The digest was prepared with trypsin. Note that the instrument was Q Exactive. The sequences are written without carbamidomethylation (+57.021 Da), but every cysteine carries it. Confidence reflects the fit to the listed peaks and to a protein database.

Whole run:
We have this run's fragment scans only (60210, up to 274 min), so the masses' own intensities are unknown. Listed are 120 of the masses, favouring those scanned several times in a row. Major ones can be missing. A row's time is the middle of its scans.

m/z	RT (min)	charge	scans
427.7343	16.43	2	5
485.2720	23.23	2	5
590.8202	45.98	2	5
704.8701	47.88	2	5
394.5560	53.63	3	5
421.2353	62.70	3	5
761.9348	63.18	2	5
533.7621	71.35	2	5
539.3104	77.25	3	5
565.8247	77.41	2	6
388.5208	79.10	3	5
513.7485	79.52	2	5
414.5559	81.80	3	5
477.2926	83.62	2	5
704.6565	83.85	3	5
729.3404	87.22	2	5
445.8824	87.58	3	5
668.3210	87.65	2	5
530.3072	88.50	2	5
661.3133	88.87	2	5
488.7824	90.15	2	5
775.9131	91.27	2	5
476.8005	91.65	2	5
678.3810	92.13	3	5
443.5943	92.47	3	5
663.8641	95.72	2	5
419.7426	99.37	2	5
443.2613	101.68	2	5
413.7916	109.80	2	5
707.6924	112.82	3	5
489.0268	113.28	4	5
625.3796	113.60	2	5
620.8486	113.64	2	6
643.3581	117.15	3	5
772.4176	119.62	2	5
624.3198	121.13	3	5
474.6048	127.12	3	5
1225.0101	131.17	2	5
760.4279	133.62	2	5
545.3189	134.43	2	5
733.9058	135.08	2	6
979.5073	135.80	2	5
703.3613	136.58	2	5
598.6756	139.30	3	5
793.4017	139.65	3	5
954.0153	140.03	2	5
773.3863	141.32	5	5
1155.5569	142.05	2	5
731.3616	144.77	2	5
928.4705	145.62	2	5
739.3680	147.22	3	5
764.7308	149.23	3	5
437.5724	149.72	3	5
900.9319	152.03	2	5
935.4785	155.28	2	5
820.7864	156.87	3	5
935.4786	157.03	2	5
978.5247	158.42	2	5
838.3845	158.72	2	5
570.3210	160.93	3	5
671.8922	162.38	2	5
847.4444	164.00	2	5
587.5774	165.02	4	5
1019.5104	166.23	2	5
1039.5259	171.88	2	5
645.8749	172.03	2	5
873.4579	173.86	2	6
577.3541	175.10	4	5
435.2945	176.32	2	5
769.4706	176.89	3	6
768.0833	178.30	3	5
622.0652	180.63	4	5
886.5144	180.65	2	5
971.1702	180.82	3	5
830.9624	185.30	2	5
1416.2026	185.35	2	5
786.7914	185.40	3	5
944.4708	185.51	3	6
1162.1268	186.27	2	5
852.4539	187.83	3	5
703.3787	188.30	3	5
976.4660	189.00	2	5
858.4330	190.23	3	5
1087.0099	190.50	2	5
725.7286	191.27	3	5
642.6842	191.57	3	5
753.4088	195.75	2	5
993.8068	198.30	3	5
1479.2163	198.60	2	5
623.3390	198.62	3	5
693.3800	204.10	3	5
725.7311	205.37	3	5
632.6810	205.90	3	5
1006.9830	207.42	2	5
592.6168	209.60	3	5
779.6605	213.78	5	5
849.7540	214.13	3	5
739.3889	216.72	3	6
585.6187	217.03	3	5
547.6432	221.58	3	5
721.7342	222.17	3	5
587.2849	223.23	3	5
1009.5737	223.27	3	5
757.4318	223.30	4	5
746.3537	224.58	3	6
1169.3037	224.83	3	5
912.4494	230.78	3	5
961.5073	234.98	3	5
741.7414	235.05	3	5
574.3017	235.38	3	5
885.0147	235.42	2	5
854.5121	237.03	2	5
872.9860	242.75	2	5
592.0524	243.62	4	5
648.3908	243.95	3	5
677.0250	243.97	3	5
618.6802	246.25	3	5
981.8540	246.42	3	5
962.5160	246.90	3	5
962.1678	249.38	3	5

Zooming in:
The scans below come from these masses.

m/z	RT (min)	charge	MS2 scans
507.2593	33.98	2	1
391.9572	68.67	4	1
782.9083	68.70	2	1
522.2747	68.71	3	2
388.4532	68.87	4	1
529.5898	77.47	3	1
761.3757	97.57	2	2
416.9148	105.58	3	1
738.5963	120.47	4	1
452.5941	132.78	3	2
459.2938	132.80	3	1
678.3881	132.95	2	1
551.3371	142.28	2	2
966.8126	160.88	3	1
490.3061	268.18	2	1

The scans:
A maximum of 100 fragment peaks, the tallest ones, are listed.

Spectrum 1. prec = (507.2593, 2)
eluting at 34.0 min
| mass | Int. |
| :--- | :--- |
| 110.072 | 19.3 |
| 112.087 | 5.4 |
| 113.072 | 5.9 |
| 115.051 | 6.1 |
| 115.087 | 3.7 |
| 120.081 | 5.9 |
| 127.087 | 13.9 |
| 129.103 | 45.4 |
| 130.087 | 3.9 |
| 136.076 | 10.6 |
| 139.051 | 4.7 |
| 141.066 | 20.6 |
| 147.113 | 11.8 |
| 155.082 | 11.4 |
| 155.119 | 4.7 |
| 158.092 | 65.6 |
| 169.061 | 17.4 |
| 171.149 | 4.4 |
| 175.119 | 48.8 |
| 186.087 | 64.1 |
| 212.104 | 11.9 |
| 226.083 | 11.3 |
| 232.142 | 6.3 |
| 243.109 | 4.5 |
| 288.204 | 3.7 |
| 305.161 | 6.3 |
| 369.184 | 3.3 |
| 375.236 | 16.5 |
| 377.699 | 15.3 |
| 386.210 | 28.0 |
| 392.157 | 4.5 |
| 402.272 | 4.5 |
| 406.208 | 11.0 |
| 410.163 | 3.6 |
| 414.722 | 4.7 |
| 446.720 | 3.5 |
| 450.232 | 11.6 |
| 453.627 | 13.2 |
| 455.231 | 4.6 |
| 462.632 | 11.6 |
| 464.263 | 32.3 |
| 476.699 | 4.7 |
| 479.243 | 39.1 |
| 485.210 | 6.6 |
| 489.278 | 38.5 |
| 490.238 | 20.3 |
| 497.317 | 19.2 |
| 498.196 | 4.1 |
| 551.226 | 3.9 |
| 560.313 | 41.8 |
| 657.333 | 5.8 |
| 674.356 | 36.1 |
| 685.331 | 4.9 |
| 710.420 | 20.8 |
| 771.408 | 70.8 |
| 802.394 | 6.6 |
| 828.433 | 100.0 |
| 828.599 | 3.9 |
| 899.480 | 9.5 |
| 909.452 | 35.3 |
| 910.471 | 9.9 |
Peptide call: NAGPNANSLR - 99%
Peaks accounted for: 112.09 R-NH3 immonium | 127.09 internal-GP-CO | 155.08 internal-GP | 158.09 a2 | 169.06 b2-NH3 | 175.12 y1 | 186.09 b2 | 212.10 internal-PN | 226.08 b3-NH3 | 243.11 b3 | 288.20 y2 | 375.24 y3 | 377.70 y7-NH3++ | 386.21 y7++ | 406.21 y8-NH3++ | 414.72 y8++ | 450.23 y9++ | 489.28 y4 | 560.31 y5 | 657.33 y6-NH3 | 674.36 y6 | 771.41 y7 | 828.43 y8 | 899.48 y9

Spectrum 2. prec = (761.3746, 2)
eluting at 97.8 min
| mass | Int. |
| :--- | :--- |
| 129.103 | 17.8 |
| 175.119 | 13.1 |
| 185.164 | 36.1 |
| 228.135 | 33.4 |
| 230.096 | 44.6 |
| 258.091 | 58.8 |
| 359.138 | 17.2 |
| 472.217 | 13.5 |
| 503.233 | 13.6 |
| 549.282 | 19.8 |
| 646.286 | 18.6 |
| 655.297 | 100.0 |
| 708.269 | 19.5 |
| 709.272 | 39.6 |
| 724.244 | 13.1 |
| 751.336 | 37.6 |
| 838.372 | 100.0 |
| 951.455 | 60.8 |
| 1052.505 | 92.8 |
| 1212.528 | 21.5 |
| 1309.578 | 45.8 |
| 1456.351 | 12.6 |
Peptide call: LVPCTLSSDLCTR - 99%
Peaks accounted for: 175.12 y1 | 185.16 a2 | 230.10 internal-PC-CO | 258.09 internal-PC | 359.14 internal-PCT | 549.28 y4 | 646.29 internal-PCTLSS | 655.30 y11++ | 751.34 y6 | 838.37 y7 | 951.46 y8 | 1052.51 y9 | 1212.53 y10 | 1309.58 y11

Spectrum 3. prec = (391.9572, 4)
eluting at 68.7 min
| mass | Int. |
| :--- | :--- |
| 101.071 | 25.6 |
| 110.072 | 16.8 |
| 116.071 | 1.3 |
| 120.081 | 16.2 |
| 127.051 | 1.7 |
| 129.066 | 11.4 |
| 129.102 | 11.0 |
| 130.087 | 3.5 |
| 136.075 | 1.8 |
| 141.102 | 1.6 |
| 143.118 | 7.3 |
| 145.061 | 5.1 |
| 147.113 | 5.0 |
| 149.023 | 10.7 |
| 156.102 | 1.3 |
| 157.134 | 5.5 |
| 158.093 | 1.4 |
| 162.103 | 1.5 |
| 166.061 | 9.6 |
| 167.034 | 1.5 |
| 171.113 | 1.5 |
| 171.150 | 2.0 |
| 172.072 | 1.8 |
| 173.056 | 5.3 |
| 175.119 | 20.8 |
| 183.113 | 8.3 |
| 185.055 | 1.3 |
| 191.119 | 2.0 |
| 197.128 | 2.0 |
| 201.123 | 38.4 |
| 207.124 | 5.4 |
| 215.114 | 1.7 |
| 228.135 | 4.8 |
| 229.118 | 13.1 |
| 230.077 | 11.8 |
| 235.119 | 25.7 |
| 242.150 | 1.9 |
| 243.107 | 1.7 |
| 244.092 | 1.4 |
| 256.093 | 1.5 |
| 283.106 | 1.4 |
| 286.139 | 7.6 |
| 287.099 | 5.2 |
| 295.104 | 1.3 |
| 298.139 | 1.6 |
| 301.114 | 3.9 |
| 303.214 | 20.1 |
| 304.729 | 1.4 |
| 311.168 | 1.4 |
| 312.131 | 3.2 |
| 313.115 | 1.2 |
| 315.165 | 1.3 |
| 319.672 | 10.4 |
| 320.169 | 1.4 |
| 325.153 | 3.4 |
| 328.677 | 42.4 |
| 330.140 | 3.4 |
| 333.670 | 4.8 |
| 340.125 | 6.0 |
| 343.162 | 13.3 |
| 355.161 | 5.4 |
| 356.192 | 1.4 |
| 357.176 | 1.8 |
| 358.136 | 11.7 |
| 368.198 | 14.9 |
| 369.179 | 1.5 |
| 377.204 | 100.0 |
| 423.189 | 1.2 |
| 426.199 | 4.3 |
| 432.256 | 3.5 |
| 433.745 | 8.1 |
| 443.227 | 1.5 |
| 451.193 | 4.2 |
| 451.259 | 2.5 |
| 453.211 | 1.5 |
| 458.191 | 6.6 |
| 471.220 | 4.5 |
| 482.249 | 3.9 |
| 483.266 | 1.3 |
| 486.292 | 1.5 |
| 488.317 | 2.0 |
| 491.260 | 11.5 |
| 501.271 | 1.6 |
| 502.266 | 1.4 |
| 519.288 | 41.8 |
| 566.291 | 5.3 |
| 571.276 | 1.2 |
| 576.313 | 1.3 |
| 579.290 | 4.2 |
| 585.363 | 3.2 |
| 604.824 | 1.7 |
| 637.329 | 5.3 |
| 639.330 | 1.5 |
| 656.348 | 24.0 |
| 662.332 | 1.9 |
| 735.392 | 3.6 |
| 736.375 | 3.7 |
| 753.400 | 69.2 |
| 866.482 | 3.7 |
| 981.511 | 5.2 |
Peptide call: no confident match

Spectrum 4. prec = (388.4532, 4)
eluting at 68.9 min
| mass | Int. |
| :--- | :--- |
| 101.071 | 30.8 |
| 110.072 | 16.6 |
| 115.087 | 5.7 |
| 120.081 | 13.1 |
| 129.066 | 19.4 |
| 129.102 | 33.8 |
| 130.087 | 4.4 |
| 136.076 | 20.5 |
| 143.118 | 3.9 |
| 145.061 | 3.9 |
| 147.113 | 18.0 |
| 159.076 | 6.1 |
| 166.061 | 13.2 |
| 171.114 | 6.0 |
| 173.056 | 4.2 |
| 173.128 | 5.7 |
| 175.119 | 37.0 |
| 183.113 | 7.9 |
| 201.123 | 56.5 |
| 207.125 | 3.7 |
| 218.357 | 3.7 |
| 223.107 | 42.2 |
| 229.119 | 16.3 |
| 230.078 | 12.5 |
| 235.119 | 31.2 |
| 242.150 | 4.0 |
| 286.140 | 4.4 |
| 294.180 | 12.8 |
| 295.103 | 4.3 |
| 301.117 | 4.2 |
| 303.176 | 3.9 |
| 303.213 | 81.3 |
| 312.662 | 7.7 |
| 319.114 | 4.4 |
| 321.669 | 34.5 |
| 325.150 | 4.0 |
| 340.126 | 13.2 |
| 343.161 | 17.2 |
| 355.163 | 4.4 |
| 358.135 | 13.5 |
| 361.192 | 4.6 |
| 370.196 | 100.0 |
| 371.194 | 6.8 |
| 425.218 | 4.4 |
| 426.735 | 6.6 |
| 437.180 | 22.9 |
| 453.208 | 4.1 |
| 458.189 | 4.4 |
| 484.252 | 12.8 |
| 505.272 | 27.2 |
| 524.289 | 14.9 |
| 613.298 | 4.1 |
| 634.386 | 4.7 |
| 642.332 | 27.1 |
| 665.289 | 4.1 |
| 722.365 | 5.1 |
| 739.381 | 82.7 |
Peptide call: GALDGGLDIPHSDKR - 99%
Peaks accounted for: 101.07 a2 | 110.07 H immonium | 129.07 b2 | 143.12 internal-GL-CO | 145.06 internal-DG-CO | 171.11 internal-GL | 173.06 internal-DG | 175.12 y1 | 201.12 internal-LD-CO | 207.13 internal-PH-CO | 229.12 internal-LD | 230.08 internal-DGG | 235.12 internal-PH | 242.15 b3 | 286.14 internal-LDG | 303.21 y2 | 312.66 y5-H2O++ | 321.67 y5++ | 340.13 internal-HSD | 343.16 internal-LDGG | 361.19 y6-H2O++ | 370.20 y6++ | 426.74 y7++ | 437.18 internal-PHSD | 453.21 b6-H2O | 484.25 y8++ | 505.27 y4 | 642.33 y5 | 722.37 y6-NH3 | 739.38 y6

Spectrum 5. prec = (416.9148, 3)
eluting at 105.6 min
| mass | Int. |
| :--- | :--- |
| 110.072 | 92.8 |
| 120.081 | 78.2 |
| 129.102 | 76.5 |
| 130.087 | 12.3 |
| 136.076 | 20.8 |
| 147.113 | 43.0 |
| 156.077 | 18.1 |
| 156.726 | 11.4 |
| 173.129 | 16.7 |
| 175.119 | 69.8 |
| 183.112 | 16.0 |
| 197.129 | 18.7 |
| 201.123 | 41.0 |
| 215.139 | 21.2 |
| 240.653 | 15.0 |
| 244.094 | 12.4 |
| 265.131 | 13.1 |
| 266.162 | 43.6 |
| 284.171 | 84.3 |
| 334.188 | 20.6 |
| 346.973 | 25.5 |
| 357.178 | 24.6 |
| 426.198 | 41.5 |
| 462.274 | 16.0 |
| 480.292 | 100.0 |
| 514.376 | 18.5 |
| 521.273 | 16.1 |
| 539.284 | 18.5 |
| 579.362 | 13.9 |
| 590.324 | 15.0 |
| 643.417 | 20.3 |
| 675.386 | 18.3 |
Peptide call: QDIISLVPVHK - 95%
Peaks accounted for: 110.07 H immonium | 129.10 y1-H2O | 130.09 y1-NH3 | 147.11 y1 | 240.65 y4++ | 244.09 b2 | 266.16 y2-H2O | 284.17 y2 | 334.19 internal-PVH | 357.18 b3 | 480.29 y4 | 539.28 b5-H2O | 579.36 y5

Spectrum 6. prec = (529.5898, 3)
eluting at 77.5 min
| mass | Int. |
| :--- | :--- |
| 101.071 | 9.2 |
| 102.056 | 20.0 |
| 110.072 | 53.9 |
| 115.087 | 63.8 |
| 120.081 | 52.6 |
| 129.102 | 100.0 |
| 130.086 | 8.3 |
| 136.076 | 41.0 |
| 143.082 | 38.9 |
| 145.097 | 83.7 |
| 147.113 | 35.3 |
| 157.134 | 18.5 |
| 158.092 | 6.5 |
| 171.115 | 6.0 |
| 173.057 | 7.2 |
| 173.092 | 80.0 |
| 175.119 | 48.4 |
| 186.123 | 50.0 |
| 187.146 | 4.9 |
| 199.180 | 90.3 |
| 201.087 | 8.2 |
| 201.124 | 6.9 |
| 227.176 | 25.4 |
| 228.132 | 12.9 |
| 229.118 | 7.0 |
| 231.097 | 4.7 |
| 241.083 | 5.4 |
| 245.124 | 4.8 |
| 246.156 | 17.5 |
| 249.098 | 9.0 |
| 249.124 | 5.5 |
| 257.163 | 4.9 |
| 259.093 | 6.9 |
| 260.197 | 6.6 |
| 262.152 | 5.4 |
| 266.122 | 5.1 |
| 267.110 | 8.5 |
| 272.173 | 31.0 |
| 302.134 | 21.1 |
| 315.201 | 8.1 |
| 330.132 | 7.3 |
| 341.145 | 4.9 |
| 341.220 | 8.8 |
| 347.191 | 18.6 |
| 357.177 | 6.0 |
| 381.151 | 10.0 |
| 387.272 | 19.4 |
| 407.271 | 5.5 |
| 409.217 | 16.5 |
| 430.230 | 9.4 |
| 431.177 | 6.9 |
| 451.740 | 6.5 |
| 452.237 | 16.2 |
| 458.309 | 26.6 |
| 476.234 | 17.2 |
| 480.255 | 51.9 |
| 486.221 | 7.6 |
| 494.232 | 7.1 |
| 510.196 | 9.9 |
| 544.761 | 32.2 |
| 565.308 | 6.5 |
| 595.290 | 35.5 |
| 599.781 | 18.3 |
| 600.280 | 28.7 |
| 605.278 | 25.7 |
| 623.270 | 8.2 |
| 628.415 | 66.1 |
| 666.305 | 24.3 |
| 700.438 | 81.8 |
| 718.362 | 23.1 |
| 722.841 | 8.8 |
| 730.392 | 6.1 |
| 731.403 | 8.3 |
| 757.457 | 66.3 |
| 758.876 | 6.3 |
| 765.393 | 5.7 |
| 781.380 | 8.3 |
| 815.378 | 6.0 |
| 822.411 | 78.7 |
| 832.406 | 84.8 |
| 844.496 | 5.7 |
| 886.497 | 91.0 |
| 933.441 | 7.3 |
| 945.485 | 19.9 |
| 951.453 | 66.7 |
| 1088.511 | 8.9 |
Peptide call: AAIDQHEGGLDAFSR - 99%
Peaks accounted for: 101.07 Q immonium | 102.06 E immonium | 110.07 H immonium | 115.09 a2 | 120.08 F immonium | 143.08 b2 | 158.09 y1-NH3 | 175.12 y1 | 245.12 y2-NH3 | 262.15 y2 | 357.18 internal-IDQ | 381.15 internal-DQH | 409.22 y3 | 476.23 y9++ | 480.26 y4 | 510.20 internal-DQHE | 544.76 y10++ | 595.29 y5 | 599.78 y11-H2O++ | 600.28 y11-NH3++ | 666.31 y12++ | 722.84 y13++ | 765.39 y7 | 822.41 y8 | 933.44 y9-H2O | 951.45 y9 | 1088.51 y10
Apparently also in the isolation window: TAEEVAALVR (2+), giving 173.09 b2 | 302.13 b3 | 387.27 y3 | 431.18 b4 | 458.31 y4 | 628.42 y6 | 757.46 y7 | 886.50 y8

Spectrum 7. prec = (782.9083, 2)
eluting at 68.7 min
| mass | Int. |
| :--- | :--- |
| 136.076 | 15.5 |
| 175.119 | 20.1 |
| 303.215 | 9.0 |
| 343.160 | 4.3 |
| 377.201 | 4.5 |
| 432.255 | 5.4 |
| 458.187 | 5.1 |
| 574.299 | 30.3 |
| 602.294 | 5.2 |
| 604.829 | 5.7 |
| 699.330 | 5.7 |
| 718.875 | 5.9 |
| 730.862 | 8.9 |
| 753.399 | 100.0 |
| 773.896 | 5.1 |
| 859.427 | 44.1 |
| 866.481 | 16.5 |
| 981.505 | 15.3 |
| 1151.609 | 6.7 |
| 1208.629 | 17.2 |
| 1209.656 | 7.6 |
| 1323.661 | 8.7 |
Peptide call: not identified

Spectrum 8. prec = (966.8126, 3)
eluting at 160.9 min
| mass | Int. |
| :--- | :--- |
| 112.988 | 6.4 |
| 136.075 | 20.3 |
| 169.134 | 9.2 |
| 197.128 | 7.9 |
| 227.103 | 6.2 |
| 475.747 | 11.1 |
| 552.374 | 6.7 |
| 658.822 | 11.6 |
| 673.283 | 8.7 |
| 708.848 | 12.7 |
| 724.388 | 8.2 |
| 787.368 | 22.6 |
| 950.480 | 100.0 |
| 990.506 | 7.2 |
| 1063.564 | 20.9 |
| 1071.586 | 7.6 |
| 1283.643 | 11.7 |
Peptide call: VPPPHLSPFVDNDAEGYIPEYAETIK - 60% / something else - 40%
Peaks accounted for: 136.08 Y immonium | 169.13 a2 | 197.13 b2 | 227.10 internal-PE | 475.75 y8++ | 724.39 y6 | 950.48 y8 | 1063.56 y9 | 1071.59 b10 | 1283.64 y11

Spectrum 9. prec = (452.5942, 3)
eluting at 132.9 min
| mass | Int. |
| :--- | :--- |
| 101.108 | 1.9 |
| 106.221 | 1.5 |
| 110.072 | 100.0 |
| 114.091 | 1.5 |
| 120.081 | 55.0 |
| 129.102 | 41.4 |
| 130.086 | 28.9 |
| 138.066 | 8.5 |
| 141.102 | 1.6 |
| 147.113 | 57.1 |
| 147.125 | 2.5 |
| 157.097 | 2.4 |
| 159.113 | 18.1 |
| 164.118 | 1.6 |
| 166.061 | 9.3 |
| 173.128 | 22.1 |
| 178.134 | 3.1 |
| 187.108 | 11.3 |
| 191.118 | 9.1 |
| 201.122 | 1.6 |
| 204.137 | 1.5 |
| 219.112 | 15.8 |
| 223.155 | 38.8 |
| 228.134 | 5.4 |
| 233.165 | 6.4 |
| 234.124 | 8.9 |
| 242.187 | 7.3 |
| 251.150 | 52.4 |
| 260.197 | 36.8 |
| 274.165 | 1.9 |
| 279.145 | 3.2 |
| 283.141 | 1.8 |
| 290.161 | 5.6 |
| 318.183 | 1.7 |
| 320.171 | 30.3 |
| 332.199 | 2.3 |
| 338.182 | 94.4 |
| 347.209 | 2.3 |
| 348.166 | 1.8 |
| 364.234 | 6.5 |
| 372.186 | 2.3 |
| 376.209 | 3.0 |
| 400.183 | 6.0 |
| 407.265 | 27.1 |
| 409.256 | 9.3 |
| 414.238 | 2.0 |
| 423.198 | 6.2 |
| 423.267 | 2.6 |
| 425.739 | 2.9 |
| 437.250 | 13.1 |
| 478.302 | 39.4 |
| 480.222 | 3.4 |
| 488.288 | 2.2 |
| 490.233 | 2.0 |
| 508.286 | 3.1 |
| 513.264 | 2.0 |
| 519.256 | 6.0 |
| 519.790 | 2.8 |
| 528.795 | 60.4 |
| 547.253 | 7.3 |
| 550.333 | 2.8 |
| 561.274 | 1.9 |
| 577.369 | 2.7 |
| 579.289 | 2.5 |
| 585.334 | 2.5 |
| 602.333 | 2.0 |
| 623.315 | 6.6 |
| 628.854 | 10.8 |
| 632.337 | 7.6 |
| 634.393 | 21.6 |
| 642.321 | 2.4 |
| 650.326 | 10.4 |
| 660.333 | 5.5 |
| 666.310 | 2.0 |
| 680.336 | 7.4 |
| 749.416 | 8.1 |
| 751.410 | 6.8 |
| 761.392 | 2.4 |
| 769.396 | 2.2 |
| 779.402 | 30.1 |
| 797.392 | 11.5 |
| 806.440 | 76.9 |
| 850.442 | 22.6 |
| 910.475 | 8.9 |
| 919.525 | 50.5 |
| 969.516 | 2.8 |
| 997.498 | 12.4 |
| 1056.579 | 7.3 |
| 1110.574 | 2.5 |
Peptide call: VSLHIGDGVAFLK - 99%
Peaks accounted for: 101.11 K immonium | 110.07 H immonium | 120.08 F immonium | 129.10 y1-H2O | 130.09 y1-NH3 | 147.11 y1 | 157.10 internal-GV | 159.11 a2 | 173.13 internal-SL-CO | 187.11 b2 | 191.12 internal-AF-CO | 201.12 internal-SL | 204.14 y3++ | 219.11 internal-AF | 223.16 internal-LH-CO | 228.13 internal-GVA | 242.19 y2-H2O | 251.15 internal-LH | 260.20 y2 | 318.18 internal-VAF | 320.17 internal-SLH-H2O | 332.20 internal-AFL | 338.18 internal-SLH | 364.23 internal-LHI | 407.27 y3 | 409.26 a4 | 423.20 internal-HIGD | 437.25 b4 | 478.30 y4 | 519.79 y10-H2O++ | 528.80 y10++ | 550.33 b5 | 577.37 y5 | 585.33 y11++ | 628.85 y12++ | 634.39 y6 | 749.42 y7 | 751.41 a8 | 761.39 b8-H2O | 779.40 b8 | 806.44 y8 | 919.53 y9 | 1056.58 y10

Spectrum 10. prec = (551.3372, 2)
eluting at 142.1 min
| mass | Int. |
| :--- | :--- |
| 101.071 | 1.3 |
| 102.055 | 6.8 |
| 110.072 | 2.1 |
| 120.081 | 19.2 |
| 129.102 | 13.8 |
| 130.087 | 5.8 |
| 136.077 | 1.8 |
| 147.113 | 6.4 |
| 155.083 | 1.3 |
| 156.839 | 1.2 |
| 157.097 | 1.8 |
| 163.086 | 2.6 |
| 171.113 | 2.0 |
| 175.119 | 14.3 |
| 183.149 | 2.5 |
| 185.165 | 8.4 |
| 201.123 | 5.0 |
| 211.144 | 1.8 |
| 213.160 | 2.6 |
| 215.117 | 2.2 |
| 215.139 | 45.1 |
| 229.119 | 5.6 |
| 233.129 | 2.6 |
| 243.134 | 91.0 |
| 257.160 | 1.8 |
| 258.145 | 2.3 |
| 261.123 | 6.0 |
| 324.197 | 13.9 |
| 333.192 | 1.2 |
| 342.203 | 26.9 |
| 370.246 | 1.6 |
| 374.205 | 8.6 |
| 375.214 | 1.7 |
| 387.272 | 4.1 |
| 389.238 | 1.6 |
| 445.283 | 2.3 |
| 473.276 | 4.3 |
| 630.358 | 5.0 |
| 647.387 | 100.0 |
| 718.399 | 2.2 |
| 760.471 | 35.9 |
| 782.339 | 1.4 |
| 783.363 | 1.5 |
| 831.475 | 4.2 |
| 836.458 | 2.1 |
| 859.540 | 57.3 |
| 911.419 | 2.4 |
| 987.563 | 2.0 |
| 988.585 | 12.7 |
Peptide call: LEVLPYLVR - 95%
Peaks accounted for: 102.06 E immonium | 136.08 Y immonium | 175.12 y1 | 183.15 internal-LP-CO | 185.17 internal-VL-CO | 201.12 internal-EV-CO | 211.14 internal-LP | 213.16 internal-VL | 215.14 a2 | 229.12 internal-EV | 233.13 internal-PY-CO | 243.13 b2 | 257.16 y2-NH3 | 261.12 internal-PY | 324.20 y5++ | 342.20 b3 | 370.25 y3-NH3 | 374.21 internal-LPY | 387.27 y3 | 473.28 internal-VLPY | 630.36 y5-NH3 | 647.39 y5 | 760.47 y6 | 859.54 y7 | 988.59 y8

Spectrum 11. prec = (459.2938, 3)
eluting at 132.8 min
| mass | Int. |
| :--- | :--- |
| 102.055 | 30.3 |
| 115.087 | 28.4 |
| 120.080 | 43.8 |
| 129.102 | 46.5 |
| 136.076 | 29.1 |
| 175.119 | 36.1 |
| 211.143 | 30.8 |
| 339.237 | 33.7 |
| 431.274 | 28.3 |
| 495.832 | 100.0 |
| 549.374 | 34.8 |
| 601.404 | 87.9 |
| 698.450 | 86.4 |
Peptide call: KPLPLEPSLLLR - 90%
Peaks accounted for: 102.06 E immonium | 175.12 y1 | 211.14 internal-PL | 339.24 b3 | 549.37 b5 | 601.40 y5 | 698.45 y6

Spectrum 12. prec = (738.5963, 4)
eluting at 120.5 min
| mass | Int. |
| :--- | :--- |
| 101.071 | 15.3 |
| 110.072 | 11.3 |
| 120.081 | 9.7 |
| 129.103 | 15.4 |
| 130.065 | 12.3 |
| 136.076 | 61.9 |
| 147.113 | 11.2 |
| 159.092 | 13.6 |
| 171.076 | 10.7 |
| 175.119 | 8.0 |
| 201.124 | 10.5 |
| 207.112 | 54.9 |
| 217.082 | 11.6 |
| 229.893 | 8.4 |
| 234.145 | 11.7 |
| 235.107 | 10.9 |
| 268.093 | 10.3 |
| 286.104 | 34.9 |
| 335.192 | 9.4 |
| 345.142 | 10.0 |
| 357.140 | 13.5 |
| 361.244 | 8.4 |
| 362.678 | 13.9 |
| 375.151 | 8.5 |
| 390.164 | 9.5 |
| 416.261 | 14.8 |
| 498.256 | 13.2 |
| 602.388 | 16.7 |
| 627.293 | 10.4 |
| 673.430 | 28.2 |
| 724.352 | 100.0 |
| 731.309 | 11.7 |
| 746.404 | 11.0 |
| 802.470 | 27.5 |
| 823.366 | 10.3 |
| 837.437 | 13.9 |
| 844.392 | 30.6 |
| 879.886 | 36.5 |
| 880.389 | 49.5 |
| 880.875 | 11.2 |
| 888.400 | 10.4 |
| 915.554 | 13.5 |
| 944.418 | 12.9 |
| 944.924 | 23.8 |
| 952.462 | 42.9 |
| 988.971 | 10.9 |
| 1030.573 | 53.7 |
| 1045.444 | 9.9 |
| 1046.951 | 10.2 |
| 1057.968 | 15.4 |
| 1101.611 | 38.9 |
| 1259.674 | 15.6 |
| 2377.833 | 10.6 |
Peptide call: AYGSTNHLPSAHTCFNQLDLPEYTSK - 90%
Peaks accounted for: 101.07 Q immonium | 110.07 H immonium | 120.08 F immonium | 129.10 y1-H2O | 136.08 Y immonium | 147.11 y1 | 159.09 y3-H2O++ | 207.11 a2 | 234.15 y2 | 235.11 b2 | 335.19 y3 | 362.68 y6++ | 390.16 internal-PEY | 498.26 y4 | 627.29 y5 | 724.35 y6 | 731.31 b7 | 837.44 y7 | 844.39 b8 | 879.89 b16++ | 880.39 b16++ isotope | 952.46 y8 | 1057.97 b19++

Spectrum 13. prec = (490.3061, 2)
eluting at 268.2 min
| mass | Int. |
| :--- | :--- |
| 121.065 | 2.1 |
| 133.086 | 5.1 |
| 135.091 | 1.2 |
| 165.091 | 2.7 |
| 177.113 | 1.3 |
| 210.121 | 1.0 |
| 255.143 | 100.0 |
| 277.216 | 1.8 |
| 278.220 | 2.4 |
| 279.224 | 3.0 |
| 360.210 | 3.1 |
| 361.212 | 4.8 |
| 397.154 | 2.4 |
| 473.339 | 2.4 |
Peptide call: unknown

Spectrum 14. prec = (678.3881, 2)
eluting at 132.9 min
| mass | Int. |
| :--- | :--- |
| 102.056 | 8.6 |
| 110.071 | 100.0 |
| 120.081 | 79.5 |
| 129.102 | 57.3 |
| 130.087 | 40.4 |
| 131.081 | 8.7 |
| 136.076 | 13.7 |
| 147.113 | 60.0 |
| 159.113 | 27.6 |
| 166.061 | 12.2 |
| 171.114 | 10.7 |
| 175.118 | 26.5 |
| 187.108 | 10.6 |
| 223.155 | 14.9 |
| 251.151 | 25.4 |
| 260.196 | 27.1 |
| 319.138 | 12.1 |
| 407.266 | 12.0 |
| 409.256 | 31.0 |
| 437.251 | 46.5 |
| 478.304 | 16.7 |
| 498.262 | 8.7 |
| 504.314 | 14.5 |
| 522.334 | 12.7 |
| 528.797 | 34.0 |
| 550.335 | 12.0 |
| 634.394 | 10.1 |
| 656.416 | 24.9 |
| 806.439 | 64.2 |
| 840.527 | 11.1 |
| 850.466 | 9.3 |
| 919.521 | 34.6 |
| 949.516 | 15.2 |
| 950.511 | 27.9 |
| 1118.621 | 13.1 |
The same neutral mass as scan 9, at another charge and at about the same time. The peaks in common include scan 9's y1, y2, y3, y4, y6, y8, y9 and y10++.
Peptide call: VSLHIGDGVAFLK - 99%
Peaks accounted for: 110.07 H immonium | 120.08 F immonium | 129.10 y1-H2O | 130.09 y1-NH3 | 147.11 y1 | 159.11 a2 | 171.11 internal-IG | 187.11 b2 | 223.16 internal-LH-CO | 251.15 internal-LH | 260.20 y2 | 407.27 y3 | 409.26 a4 | 437.25 b4 | 478.30 y4 | 528.80 y10++ | 550.34 b5 | 634.39 y6 | 806.44 y8 | 919.52 y9 | 949.52 b10

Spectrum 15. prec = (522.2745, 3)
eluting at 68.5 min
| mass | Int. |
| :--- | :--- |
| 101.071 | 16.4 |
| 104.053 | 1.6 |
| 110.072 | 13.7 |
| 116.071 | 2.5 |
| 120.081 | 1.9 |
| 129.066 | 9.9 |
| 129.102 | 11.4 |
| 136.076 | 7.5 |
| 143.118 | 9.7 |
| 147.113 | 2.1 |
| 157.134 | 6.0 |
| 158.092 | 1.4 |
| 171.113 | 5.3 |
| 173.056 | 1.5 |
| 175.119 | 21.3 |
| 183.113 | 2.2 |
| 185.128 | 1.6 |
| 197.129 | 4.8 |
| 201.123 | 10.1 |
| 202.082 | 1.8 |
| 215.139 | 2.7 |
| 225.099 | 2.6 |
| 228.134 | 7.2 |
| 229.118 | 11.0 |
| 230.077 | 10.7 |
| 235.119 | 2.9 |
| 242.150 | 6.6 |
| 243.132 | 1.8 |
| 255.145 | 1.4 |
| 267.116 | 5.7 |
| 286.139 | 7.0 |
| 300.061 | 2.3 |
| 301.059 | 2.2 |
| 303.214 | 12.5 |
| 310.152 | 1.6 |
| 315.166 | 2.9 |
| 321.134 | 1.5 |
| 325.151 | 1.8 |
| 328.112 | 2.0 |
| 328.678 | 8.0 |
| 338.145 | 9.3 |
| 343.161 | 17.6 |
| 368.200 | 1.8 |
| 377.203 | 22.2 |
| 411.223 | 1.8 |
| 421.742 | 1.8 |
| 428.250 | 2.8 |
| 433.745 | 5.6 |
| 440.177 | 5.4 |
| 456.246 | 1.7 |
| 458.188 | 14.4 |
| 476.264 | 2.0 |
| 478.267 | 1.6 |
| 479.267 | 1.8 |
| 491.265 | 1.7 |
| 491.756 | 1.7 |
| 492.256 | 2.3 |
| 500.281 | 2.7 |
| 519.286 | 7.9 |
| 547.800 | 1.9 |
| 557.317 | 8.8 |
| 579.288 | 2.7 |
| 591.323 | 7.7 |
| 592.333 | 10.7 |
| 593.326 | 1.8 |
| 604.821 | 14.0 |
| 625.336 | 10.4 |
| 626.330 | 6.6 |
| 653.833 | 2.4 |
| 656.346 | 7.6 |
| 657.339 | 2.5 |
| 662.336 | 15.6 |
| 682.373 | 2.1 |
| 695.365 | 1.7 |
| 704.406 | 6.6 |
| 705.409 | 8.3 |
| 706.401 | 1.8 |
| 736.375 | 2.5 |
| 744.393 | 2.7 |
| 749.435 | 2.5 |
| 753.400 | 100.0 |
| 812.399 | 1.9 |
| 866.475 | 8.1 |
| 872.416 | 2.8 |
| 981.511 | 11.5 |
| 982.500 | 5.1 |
Peptide call: unidentified

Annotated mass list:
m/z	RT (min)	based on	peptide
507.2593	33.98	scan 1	NAGPNANSLR
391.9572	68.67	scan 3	unknown
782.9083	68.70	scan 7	unknown
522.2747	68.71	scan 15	unknown
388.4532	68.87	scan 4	GALDGGLDIPHSDKR
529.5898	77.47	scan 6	AAIDQHEGGLDAFSR
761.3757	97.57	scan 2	LVPCTLSSDLCTR
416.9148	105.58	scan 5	QDIISLVPVHK
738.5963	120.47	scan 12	AYGSTNHLPSAHTCFNQLDLPEYTSK
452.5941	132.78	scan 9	VSLHIGDGVAFLK
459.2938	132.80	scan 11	KPLPLEPSLLLR
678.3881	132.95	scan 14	VSLHIGDGVAFLK
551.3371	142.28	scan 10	LEVLPYLVR
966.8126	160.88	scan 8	VPPPHLSPFVDNDAEGYIPEYAETIK (uncertain)
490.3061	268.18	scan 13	unknown